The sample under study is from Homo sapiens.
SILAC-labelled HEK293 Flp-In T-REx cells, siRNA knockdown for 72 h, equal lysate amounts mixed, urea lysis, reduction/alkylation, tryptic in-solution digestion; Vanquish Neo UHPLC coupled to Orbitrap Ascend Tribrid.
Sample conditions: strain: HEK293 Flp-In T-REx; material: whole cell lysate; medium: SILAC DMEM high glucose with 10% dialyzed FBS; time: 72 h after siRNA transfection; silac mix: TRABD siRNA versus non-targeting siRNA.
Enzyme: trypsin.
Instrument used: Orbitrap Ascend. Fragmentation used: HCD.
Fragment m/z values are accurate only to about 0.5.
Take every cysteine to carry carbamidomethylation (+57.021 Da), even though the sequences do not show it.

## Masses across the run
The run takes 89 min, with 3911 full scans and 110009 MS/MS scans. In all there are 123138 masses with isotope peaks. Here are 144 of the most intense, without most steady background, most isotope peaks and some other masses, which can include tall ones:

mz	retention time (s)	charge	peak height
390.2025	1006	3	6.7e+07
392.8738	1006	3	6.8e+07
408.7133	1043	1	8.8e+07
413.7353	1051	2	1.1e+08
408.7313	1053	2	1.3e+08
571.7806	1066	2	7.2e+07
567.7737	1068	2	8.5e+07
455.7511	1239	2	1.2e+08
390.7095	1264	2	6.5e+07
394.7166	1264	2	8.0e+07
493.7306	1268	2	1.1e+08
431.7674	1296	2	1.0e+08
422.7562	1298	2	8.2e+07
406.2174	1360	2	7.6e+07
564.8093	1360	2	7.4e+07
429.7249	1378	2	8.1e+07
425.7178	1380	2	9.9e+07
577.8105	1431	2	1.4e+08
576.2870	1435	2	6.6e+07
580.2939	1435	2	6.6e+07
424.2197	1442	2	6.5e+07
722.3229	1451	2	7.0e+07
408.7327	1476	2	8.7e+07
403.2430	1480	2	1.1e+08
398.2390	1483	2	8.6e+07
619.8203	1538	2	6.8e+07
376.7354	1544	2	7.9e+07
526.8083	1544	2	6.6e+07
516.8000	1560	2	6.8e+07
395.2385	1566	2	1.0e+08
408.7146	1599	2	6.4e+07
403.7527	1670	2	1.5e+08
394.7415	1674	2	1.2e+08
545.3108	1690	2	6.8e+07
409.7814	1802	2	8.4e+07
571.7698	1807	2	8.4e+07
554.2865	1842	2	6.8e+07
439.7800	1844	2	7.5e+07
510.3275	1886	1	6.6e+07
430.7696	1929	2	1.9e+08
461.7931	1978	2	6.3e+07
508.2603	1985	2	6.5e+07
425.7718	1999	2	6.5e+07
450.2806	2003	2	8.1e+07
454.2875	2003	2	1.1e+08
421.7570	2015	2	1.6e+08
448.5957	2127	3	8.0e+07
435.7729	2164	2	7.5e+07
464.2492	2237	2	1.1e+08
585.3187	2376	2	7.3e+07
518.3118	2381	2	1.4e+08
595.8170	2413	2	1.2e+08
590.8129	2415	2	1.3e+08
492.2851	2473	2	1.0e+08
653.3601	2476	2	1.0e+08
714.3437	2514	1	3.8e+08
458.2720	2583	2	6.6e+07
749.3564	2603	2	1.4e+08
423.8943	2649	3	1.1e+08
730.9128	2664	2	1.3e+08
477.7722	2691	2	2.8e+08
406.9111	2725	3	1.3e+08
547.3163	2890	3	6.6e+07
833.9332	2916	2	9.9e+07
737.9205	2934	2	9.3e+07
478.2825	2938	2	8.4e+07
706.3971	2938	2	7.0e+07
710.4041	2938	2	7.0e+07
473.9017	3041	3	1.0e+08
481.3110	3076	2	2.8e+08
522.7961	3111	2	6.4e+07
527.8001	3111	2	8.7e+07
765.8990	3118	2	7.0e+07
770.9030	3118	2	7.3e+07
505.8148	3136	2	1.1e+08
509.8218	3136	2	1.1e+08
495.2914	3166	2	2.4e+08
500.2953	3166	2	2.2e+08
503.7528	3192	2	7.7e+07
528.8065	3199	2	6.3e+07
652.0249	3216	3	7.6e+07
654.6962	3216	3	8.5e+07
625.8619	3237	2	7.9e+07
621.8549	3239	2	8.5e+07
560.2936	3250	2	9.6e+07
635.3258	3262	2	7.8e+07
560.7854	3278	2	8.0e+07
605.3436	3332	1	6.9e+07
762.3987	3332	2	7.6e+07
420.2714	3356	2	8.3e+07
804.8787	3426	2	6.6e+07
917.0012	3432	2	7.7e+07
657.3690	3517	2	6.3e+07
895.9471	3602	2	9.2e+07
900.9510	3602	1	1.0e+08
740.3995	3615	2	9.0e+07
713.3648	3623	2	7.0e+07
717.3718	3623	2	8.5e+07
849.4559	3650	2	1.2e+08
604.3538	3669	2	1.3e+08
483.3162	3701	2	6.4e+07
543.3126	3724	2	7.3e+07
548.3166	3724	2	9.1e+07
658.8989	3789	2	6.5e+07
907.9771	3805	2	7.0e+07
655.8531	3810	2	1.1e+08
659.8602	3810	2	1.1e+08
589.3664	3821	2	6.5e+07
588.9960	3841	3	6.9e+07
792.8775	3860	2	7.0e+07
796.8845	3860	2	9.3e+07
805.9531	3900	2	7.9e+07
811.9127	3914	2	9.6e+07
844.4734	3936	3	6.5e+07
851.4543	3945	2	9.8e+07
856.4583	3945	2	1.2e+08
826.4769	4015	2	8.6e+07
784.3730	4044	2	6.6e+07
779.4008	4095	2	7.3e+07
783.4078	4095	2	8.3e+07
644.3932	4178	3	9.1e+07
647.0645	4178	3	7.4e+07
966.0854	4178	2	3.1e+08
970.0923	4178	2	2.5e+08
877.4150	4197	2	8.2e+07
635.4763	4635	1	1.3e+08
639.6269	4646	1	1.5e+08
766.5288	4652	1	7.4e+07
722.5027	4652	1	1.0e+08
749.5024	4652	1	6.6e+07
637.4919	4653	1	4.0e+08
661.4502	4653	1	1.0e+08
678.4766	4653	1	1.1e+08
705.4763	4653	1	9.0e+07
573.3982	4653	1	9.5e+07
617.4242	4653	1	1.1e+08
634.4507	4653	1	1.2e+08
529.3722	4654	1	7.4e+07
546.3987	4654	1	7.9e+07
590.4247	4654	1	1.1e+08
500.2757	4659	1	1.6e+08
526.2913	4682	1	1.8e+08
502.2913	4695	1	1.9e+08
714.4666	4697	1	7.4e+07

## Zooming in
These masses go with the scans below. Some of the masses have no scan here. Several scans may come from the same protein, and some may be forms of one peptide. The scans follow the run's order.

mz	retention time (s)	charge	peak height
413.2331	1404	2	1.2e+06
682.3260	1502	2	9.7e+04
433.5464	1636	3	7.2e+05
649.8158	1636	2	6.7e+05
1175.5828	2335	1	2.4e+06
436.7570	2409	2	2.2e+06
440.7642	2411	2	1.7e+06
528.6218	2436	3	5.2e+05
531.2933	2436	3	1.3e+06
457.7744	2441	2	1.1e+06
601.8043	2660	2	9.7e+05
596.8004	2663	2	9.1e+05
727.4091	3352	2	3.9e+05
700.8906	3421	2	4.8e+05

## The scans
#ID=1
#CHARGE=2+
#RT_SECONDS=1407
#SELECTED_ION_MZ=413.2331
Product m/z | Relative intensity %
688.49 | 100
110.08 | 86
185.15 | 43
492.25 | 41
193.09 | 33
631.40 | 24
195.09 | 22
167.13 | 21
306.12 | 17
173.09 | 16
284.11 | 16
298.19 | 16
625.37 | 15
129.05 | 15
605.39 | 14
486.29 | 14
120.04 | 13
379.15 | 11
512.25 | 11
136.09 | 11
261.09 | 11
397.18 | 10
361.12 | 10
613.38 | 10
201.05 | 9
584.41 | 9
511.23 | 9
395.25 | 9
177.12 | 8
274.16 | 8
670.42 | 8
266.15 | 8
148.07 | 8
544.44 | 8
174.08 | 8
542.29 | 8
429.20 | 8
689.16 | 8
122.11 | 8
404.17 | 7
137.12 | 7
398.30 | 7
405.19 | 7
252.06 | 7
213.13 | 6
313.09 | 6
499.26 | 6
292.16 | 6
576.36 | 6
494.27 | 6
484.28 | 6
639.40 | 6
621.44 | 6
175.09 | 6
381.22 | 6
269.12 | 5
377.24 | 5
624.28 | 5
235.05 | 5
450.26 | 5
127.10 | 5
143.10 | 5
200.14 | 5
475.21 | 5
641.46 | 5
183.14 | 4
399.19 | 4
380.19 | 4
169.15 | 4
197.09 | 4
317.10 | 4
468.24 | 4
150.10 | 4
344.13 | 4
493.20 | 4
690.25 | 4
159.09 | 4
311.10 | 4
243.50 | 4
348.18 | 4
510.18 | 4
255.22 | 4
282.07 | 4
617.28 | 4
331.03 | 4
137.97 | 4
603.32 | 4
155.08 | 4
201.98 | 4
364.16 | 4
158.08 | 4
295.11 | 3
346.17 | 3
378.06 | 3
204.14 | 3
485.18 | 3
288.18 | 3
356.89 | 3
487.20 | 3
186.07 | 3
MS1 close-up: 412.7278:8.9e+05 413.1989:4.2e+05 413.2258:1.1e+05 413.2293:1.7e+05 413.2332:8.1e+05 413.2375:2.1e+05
Candidate: HGSFLVR(+10)
P(correct): 99%
Source protein: Tyrosine-protein phosphatase non-receptor type 11 (PTPN11, Q06124)
Annotated peaks: Imm-F at 120.04, a2 or y1-H2O at 167.13, b2-H2O at 177.12, y1 at 185.15, b2 at 195.09, y2-H2O at 266.15, b3 at 282.07, y2 at 284.11, y3 at 397.18, b4 at 429.20, b5 at 542.29, y4 at 544.44, y5-H2O or a6 at 613.38, y5 at 631.40, b6 at 641.46, y6-H2O at 670.42, y6 at 688.49

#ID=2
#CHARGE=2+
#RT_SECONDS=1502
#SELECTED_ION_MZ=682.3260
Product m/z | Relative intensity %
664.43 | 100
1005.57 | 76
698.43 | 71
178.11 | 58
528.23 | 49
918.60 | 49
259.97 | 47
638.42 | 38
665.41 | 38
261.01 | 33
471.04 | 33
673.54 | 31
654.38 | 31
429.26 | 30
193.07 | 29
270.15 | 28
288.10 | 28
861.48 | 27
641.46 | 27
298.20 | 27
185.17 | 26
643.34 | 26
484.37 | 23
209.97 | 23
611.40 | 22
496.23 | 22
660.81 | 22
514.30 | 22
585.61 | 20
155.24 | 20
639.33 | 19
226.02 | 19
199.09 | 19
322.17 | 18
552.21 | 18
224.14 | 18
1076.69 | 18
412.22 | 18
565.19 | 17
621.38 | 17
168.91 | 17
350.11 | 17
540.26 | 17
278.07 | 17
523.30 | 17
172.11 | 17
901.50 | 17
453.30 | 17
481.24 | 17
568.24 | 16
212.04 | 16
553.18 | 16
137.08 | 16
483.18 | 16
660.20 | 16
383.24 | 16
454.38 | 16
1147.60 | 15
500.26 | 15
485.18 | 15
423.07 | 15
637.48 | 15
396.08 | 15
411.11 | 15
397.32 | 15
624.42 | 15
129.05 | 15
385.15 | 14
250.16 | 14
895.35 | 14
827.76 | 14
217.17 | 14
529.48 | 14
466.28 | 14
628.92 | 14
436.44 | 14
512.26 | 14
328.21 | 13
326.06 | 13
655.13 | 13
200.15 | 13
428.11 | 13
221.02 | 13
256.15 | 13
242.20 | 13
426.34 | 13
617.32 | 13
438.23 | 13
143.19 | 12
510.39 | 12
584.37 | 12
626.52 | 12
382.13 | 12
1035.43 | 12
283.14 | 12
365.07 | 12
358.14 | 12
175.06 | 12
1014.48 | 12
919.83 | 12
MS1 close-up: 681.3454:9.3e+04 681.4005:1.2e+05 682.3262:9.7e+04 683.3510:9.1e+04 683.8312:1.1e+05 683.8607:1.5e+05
Candidate: DTAASGYGTQNIR(+10)
P(correct): 99%
Source protein: Nitric oxide synthase-interacting protein (NOSIP, Q9Y314)
Annotated peaks: y1 at 185.17, b2-H2O at 199.09, b2 at 217.17, b3-H2O at 270.15, b3 at 288.10, y2 at 298.20, y3 at 412.22, y4-NH3 at 523.30, y4 at 540.26, y5-NH3 at 624.42, y5 at 641.46, prec-H2O++ at 673.54, y6 at 698.43, y7 at 861.48, y8-NH3 at 901.50, y8 at 918.60, y9 at 1005.57, y10 at 1076.69, y11 at 1147.60

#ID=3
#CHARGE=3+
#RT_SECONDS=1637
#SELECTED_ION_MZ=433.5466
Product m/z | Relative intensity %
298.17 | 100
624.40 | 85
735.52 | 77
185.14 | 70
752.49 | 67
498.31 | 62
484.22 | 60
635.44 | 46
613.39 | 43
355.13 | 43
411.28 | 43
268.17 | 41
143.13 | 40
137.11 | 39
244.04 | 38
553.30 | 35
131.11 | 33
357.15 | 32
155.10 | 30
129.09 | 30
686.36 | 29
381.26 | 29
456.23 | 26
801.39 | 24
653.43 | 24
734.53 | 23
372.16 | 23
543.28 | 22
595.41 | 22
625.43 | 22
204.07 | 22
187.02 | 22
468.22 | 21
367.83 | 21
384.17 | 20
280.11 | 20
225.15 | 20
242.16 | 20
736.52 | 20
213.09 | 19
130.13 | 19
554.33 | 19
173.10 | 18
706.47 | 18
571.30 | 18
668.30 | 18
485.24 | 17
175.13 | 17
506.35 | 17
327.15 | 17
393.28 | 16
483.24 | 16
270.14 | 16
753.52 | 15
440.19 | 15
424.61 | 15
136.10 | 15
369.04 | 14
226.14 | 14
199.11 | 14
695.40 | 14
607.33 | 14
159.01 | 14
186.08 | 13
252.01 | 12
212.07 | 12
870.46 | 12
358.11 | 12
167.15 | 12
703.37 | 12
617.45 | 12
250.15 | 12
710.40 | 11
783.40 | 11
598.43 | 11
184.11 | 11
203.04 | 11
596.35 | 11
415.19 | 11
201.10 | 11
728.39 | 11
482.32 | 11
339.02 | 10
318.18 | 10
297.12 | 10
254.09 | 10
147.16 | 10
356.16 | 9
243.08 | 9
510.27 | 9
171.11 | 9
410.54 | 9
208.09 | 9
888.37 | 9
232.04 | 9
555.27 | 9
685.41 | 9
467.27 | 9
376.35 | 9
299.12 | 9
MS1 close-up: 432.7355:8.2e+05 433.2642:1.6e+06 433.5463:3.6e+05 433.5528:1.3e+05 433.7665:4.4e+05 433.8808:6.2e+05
Candidate: R(+10)MGESDDSILR(+10)
P(correct): 99%
Source protein: Small ribosomal subunit protein eS21 (RPS21, P63220)
Annotated peaks: y1-H2O at 167.15, y1 at 185.14, a2 at 270.14, b2-H2O or y2-H2O at 280.11, y2 or b2 at 298.17, a3 at 327.15, b3 at 355.13, b3 iso1 at 356.16, y3-H2O at 393.28, y3 at 411.28, b4 at 484.22, b4 iso1 at 485.24, y4 at 498.31, b5 at 571.30, y5 at 613.39, b6 at 686.36, y6 at 728.39, b7 at 801.39, b8 at 888.37

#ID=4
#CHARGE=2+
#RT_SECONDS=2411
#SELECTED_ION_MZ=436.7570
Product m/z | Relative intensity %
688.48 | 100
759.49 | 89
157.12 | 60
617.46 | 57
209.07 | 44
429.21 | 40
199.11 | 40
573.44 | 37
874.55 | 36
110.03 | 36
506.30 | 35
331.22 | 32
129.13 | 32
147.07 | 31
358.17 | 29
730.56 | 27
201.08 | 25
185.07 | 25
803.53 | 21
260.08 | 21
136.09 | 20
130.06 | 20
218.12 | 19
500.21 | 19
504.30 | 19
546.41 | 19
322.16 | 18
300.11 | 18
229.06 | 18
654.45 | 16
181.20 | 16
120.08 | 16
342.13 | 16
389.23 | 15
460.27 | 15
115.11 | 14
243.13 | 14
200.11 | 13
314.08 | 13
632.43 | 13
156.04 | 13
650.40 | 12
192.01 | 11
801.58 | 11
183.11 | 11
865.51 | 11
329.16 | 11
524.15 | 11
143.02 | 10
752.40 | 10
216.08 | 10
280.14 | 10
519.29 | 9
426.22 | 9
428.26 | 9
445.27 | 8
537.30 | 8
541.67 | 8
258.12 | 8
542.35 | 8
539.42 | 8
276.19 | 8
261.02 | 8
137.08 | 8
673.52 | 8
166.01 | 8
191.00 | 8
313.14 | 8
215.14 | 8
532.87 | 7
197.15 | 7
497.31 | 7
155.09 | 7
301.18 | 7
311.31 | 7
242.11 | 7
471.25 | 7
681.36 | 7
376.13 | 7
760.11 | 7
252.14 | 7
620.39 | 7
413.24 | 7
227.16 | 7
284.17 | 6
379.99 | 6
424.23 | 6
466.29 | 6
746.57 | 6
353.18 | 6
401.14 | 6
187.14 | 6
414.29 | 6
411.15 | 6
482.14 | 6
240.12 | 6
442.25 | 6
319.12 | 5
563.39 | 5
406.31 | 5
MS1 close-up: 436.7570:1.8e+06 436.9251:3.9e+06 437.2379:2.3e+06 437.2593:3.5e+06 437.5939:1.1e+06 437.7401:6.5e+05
Candidate: LADLEALK
P(correct): 95%
Source protein: Ribonuclease H2 subunit A (RNASEH2A, O75792) (or a close relative)
Annotated peaks: y1-H2O at 129.13, y1 at 147.07, a2 at 157.12, b2 at 185.07, y2-H2O at 242.11, y2-NH3 at 243.13, y2 at 260.08, b3 at 300.11, y3-H2O at 313.14, y3 at 331.22, b4 at 413.24, y4-H2O at 442.25, y4 at 460.27, b5 at 542.35, y5 at 573.44, y6 at 688.48, y7 at 759.49

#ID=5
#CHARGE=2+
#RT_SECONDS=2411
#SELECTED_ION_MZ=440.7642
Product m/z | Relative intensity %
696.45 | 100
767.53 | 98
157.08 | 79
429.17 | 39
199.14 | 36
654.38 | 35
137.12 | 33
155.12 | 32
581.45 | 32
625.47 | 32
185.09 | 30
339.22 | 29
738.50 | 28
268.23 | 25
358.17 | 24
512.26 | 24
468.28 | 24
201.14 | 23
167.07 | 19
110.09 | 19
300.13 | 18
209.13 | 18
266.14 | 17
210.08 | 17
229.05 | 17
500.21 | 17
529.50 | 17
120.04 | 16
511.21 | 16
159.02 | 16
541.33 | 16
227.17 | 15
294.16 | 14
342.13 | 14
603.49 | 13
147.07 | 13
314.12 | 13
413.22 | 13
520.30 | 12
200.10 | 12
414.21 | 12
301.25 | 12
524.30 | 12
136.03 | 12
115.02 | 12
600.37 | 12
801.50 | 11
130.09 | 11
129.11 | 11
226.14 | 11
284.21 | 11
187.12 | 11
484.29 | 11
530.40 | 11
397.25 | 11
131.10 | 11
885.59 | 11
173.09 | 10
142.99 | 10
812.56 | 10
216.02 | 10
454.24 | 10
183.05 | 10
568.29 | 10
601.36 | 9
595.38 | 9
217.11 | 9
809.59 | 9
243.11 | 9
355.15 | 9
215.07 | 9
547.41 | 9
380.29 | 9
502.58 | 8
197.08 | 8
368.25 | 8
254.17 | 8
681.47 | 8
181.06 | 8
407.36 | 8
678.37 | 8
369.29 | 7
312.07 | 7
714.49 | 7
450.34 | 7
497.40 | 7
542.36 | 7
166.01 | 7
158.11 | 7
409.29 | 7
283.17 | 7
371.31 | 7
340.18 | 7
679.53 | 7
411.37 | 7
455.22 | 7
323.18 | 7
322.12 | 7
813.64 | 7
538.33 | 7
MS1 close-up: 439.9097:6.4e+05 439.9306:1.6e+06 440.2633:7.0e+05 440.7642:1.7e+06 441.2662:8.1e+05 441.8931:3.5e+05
Against scan 4, the neutral mass is about 8.01 Da heavier. The peaks in common include that scan's b2, b3 and b4. Shifted by that mass: scan 4's y1 to 155.12, y2 to 268.23, y3 to 339.22, y4 to 468.28, y5 to 581.45.
Candidate: LADLEALK(+8)
P(correct): 95%
Other candidates: IADIEALK(+8) 5%
Mass alone cannot separate the I and L versions.
Source protein: Ribonuclease H2 subunit A (RNASEH2A, O75792) (or a close relative)
Annotated peaks (first sequence): y1-H2O at 137.12, y1 at 155.12, a2 at 157.08, b2-H2O at 167.07, b2 at 185.09, y2 at 268.23, b3 at 300.13, y3-NH3 at 322.12, y3 at 339.22, b4 at 413.22, y4-H2O at 450.34, y4 at 468.28, b5-H2O at 524.30, y5 at 581.45, y6-H2O at 678.37, y6 at 696.45, y7 at 767.53

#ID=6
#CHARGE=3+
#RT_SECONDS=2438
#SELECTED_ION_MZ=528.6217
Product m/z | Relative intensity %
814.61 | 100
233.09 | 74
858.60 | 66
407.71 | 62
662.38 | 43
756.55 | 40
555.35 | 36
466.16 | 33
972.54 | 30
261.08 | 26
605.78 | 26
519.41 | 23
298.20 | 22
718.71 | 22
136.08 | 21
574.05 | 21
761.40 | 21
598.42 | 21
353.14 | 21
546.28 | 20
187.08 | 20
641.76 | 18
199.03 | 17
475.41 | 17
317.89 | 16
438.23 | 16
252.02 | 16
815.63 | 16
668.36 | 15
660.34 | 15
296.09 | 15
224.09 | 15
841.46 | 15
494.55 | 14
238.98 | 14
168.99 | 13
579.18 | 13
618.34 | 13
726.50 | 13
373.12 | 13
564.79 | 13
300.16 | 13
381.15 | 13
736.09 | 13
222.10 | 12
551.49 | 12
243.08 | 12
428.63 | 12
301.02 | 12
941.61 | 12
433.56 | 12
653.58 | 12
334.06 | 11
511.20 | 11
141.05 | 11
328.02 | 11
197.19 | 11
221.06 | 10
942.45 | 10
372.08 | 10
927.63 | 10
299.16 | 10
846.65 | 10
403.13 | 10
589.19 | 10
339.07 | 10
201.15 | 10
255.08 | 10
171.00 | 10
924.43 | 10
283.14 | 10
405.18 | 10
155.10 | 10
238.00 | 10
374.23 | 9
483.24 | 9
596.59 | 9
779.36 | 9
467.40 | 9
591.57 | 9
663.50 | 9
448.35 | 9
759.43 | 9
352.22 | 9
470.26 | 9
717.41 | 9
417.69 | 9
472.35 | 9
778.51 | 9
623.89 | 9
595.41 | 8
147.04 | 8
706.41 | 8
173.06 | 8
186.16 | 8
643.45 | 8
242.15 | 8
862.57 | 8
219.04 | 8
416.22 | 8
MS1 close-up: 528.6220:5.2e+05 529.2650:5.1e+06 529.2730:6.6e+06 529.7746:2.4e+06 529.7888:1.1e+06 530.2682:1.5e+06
Candidate: FLITHNPTNATLNK
P(correct): 99%
Source protein: Protein tyrosine phosphatase type IVA 1 (PTP4A1, Q93096) (or a close relative)
Annotated peaks: y1 at 147.04, a2 at 233.09, y2 or b2 at 261.08, y4 or b4 at 475.41, y5 at 546.28, y10++ or b10++ at 555.35, y11++ or b11++ at 605.78, y6 at 660.34, y12++ or b12++ at 662.38, b6 at 726.50, y7 at 761.40, y8 at 858.60, b8 at 924.43, y9 at 972.54

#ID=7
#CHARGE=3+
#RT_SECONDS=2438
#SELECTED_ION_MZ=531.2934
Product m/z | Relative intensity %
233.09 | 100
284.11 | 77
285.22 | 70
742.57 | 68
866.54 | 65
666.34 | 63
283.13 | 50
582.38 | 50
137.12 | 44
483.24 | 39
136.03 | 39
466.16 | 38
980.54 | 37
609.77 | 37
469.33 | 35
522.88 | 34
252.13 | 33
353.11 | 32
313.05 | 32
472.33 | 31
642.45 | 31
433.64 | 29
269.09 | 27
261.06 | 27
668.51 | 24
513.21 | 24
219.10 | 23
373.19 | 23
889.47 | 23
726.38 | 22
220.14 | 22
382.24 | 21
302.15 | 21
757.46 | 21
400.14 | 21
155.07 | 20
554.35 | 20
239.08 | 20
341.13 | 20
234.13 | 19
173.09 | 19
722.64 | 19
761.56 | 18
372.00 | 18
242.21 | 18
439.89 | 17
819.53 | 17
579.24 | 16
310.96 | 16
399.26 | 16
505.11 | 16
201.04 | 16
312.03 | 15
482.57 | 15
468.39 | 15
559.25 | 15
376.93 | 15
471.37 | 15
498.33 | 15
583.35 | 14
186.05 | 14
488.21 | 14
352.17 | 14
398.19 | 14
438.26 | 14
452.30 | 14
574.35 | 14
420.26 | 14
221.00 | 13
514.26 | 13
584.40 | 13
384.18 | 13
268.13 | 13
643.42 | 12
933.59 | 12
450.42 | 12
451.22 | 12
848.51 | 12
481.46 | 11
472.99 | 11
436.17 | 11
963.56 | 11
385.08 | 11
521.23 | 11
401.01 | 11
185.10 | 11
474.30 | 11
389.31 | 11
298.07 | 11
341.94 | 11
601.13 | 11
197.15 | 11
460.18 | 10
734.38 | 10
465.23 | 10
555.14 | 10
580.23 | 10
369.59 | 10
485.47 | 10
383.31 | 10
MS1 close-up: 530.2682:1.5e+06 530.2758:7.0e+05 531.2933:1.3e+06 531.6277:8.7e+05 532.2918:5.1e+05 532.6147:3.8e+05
Against scan 6, the neutral mass is about 8.02 Da heavier. The peaks in common include scan 6's b6. Moved by the same mass: scan 6's y1 to 155.07, y5 to 554.35, y6 to 668.51, y8 to 866.54, y9 to 980.54.
Candidate: FLITHNPTNATLNK(+8)
P(correct): 99%
Source protein: Protein tyrosine phosphatase type IVA 1 (PTP4A1, Q93096) (or a close relative)
Annotated peaks: y1-H2O at 137.12, y1 at 155.07, a2 at 233.09, b2 at 261.06, y2 at 269.09, y3 at 382.24, y8++ at 433.64, y4 at 483.24, y5 at 554.35, y10++ at 559.25, y11++ at 609.77, y12++ at 666.34, y6 at 668.51, b6 at 726.38, y8 at 866.54, y9 at 980.54

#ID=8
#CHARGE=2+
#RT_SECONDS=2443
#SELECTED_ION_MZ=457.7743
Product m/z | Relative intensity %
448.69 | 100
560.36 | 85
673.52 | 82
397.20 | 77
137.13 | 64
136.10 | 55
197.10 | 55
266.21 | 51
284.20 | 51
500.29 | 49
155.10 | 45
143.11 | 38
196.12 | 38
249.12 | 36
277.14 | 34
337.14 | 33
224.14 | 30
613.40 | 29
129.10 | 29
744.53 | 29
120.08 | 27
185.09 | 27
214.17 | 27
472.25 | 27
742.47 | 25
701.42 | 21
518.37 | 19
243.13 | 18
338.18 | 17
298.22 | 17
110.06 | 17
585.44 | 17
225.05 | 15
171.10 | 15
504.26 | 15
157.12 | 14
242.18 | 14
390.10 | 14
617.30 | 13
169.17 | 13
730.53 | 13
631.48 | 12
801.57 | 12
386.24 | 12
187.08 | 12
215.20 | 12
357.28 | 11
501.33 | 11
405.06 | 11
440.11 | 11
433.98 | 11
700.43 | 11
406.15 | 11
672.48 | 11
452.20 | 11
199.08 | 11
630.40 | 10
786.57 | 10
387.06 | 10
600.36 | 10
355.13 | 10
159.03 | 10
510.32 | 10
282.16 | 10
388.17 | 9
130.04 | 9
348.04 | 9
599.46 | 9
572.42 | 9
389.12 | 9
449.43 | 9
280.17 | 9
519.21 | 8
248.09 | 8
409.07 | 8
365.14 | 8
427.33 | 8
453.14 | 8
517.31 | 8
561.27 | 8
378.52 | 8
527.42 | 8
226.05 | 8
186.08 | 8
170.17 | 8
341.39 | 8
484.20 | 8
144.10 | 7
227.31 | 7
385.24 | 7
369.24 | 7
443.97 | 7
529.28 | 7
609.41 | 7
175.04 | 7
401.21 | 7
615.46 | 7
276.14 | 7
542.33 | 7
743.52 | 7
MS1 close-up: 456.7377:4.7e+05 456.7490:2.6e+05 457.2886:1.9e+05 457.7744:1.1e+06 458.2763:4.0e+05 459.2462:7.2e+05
Candidate: QLLYLEK(+8)
P(correct): 99%
Source protein: Protein tyrosine phosphatase type IVA 1 (PTP4A1, Q93096) (or a close relative)
Annotated peaks: Imm-Y at 136.10, y1-H2O at 137.13, y1 at 155.10, a2 at 214.17, b2-H2O at 224.14, b2 at 242.18, y2 at 284.20, y5++ or b3-H2O at 337.14, b3 at 355.13, y3 at 397.20, prec-H2O++ at 448.69, b4-H2O at 500.29, b4 at 518.37, b4 iso1 at 519.21, y4-H2O at 542.33, y4 at 560.36, y4 iso1 at 561.27, b5-H2O at 613.40, b5 at 631.48, y5 at 673.52, b6-H2O at 742.47, y6 at 786.57

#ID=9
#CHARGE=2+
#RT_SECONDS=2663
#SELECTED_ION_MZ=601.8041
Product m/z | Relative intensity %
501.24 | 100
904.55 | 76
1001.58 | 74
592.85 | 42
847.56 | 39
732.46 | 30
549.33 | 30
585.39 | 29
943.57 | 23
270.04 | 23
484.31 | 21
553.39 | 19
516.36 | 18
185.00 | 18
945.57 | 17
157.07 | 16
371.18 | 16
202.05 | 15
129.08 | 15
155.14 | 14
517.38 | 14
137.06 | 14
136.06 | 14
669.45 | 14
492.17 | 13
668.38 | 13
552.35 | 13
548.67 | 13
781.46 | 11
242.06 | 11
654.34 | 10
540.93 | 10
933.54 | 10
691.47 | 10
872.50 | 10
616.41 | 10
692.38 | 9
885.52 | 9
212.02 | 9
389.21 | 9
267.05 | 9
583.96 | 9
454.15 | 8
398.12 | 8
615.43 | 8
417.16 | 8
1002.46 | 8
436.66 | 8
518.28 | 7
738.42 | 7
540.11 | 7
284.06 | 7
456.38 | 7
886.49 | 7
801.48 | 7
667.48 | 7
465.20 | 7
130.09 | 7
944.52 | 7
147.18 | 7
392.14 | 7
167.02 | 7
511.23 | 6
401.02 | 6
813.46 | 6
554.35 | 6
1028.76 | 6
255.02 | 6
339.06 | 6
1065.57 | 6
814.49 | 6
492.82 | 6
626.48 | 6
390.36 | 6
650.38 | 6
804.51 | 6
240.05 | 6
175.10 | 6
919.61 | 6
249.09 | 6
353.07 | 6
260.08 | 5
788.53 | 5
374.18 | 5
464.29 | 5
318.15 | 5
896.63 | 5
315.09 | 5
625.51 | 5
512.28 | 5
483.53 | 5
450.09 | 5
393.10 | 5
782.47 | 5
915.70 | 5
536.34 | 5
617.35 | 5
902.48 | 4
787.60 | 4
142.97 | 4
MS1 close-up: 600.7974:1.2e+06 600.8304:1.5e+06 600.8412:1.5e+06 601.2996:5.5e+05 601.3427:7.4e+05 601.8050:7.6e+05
Candidate: SNPGDFTLSVR(+10)
P(correct): 99%
Source protein: Tyrosine-protein phosphatase non-receptor type 11 (PTPN11, Q06124)
Annotated peaks: b2-NH3 at 185.00, b2 at 202.05, y3 at 371.18, b5-NH3 at 454.15, y4 at 484.31, y9++ at 501.24, y5 at 585.39, prec-H2O++ at 592.85, y6 at 732.46, y7 at 847.56, b9-NH3 at 902.48, y8 at 904.55, y9 at 1001.58, y9 iso1 at 1002.46

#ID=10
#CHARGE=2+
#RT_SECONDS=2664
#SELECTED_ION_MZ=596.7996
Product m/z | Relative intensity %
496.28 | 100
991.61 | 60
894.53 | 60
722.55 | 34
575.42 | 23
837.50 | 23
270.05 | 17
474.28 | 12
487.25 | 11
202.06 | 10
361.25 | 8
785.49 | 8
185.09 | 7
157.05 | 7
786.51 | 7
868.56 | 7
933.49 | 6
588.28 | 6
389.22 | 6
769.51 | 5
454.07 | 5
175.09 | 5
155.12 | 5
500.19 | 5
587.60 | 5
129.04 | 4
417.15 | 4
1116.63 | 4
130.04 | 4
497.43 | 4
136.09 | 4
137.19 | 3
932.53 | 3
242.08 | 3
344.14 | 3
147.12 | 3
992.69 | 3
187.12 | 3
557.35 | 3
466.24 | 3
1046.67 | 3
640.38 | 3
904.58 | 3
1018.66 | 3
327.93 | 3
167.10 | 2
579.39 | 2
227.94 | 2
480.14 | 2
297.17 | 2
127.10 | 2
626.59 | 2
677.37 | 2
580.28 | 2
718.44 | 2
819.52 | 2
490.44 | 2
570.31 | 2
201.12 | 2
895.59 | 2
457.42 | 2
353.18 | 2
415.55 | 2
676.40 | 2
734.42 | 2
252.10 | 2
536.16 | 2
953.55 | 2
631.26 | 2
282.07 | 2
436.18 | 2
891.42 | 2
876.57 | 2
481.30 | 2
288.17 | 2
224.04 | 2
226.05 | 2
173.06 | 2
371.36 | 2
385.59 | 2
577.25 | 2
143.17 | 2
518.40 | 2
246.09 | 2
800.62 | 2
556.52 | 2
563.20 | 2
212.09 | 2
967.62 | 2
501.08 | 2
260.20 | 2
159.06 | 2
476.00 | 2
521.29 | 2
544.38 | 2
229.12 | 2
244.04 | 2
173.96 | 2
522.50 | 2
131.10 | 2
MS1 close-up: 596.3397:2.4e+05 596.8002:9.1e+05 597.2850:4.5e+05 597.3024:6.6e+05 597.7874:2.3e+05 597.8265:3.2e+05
Against scan 9, the neutral mass is about 10.01 Da lighter. Shared peaks include scan 9's b2. Shifted by that mass: scan 9's y3 to 361.25, y4 to 474.28, y5 to 575.42, y6 to 722.55, y7 to 837.50.
Candidate: SNPGDFTLSVR
P(correct): 99%
Source protein: Tyrosine-protein phosphatase non-receptor type 11 (PTPN11, Q06124)
Annotated peaks: y1 at 175.09, b2-NH3 at 185.09, b2 at 202.06, b3-NH3 at 282.07, y3 at 361.25, y4-NH3 at 457.42, y4 at 474.28, y9-H2O++ at 487.25, y9++ at 496.28, y5-H2O at 557.35, y5 at 575.42, y6 at 722.55, y7-H2O at 819.52, y7 at 837.50, y8-H2O at 876.57, a9 at 891.42, y8 at 894.53, y8 iso1 at 895.59, y9 at 991.61, y9 iso1 at 992.69, b10 at 1018.66

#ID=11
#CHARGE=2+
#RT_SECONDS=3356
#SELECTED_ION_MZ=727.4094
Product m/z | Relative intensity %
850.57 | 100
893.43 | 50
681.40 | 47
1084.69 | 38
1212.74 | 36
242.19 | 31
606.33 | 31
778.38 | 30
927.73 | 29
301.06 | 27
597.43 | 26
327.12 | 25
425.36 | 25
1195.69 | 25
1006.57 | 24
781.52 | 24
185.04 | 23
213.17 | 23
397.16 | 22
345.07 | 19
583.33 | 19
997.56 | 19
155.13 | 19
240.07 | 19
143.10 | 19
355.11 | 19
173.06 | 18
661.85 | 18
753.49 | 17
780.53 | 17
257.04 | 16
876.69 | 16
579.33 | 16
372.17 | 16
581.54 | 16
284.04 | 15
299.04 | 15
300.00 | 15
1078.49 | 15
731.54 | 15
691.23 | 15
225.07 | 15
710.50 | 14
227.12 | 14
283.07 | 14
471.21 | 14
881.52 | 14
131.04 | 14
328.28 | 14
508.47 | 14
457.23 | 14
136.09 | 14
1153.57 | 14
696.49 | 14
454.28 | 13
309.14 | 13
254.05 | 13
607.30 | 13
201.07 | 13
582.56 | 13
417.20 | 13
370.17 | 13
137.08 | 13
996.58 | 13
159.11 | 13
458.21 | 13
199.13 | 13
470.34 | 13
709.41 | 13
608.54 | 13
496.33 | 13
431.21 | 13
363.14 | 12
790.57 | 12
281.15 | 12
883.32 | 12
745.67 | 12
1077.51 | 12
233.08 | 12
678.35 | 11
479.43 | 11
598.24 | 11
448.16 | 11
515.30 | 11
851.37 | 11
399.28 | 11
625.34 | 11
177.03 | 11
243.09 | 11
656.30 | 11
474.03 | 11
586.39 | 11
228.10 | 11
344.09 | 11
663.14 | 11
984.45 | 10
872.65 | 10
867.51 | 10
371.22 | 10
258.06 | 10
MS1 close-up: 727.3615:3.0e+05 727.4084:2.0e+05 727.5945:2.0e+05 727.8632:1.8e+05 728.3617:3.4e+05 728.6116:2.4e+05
Candidate: LQQSFPGIEVTVK(+8)
P(correct): 99%
Source protein: Ribonuclease H2 subunit A (RNASEH2A, O75792)
Annotated peaks: y1 at 155.13, b2-NH3 at 225.07, b2 at 242.19, b3 at 370.17, y4 at 454.28, b4 at 457.23, y5 at 583.33, b5-H2O at 586.39, y6 at 696.49, y7 at 753.49, y8 at 850.57, y9 at 997.56, y10 at 1084.69, y11-NH3 at 1195.69, y11 at 1212.74

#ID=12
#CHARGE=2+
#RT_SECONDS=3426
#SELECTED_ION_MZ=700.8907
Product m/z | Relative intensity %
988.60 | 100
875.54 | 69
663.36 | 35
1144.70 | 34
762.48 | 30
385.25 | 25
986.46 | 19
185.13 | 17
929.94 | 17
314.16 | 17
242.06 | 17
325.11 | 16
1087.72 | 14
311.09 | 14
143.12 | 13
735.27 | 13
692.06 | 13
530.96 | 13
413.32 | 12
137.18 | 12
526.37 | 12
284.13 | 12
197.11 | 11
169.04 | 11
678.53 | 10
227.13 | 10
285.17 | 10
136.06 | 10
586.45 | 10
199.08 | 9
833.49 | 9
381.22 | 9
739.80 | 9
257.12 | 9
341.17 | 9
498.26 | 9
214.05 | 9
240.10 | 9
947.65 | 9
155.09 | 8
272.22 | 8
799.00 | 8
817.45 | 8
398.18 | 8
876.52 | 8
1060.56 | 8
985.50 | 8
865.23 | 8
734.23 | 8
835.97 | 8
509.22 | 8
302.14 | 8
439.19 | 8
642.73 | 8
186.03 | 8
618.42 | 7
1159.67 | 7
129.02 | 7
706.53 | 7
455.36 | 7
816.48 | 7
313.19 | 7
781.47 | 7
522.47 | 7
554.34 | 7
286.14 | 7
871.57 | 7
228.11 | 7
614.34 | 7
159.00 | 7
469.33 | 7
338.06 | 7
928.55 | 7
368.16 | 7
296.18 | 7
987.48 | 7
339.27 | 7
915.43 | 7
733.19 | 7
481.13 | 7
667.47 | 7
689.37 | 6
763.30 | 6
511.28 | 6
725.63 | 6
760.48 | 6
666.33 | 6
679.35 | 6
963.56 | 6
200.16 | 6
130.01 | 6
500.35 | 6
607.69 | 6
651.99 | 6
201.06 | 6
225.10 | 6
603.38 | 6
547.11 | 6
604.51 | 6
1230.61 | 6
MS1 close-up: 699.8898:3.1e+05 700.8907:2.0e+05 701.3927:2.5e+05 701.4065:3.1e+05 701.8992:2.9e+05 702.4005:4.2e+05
Candidate: GAQGVILVYDVTR(+10)
P(correct): 99%
Source protein: Ras-related protein Rab-18 (RAB18, Q9NP72)
Annotated peaks: b2 at 129.02, Imm-Y at 136.06, y1 at 185.13, b3-NH3 at 240.10, b3 at 257.12, b4-H2O at 296.18, b4 at 314.16, y3 at 385.25, b5 at 413.32, y4 at 500.35, b6-NH3 at 509.22, b6 at 526.37, y5 at 663.36, prec-H2O++ at 692.06, y6 at 762.48, y6 iso1 at 763.30, y7 at 875.54, y7 iso1 at 876.52, y8 at 988.60, y9 at 1087.72, y10 at 1144.70

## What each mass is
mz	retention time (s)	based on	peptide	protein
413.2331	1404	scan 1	HGSFLVR(+10)	PTPN11
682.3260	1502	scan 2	DTAASGYGTQNIR(+10)	NOSIP
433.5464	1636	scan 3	R(+10)MGESDDSILR(+10)	RPS21
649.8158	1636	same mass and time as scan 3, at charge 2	R(+10)MGESDDSILR(+10)	RPS21
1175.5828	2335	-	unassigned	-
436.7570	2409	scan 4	LADLEALK	RNASEH2A (or a close relative)
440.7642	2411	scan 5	LADLEALK(+8)	RNASEH2A (or a close relative)
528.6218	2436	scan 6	FLITHNPTNATLNK	PTP4A1 (or a close relative)
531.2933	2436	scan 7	FLITHNPTNATLNK(+8)	PTP4A1 (or a close relative)
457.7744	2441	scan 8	QLLYLEK(+8)	PTP4A1 (or a close relative)
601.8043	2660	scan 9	SNPGDFTLSVR(+10)	PTPN11
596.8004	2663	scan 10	SNPGDFTLSVR	PTPN11
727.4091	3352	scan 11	LQQSFPGIEVTVK(+8)	RNASEH2A
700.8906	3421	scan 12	GAQGVILVYDVTR(+10)	RAB18

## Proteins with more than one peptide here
- Scans 1, 9 and 10: 2 peptides of Tyrosine-protein phosphatase non-receptor type 11 (PTPN11, Q06124). These scans cover residues 36-46 and 132-138 of its 593 residues.
- Scans 4, 5 and 11: 2 peptides of Ribonuclease H2 subunit A (RNASEH2A, O75792). These scans cover residues 57-64 and 153-165 of its 299 residues. 1 of the peptides could also come from a close relative.
- Scans 6, 7 and 8: 2 peptides of Protein tyrosine phosphatase type IVA 1 (PTP4A1, Q93096). These scans cover residues 19-32 and 145-151 of its 173 residues. Each could also come from a close relative.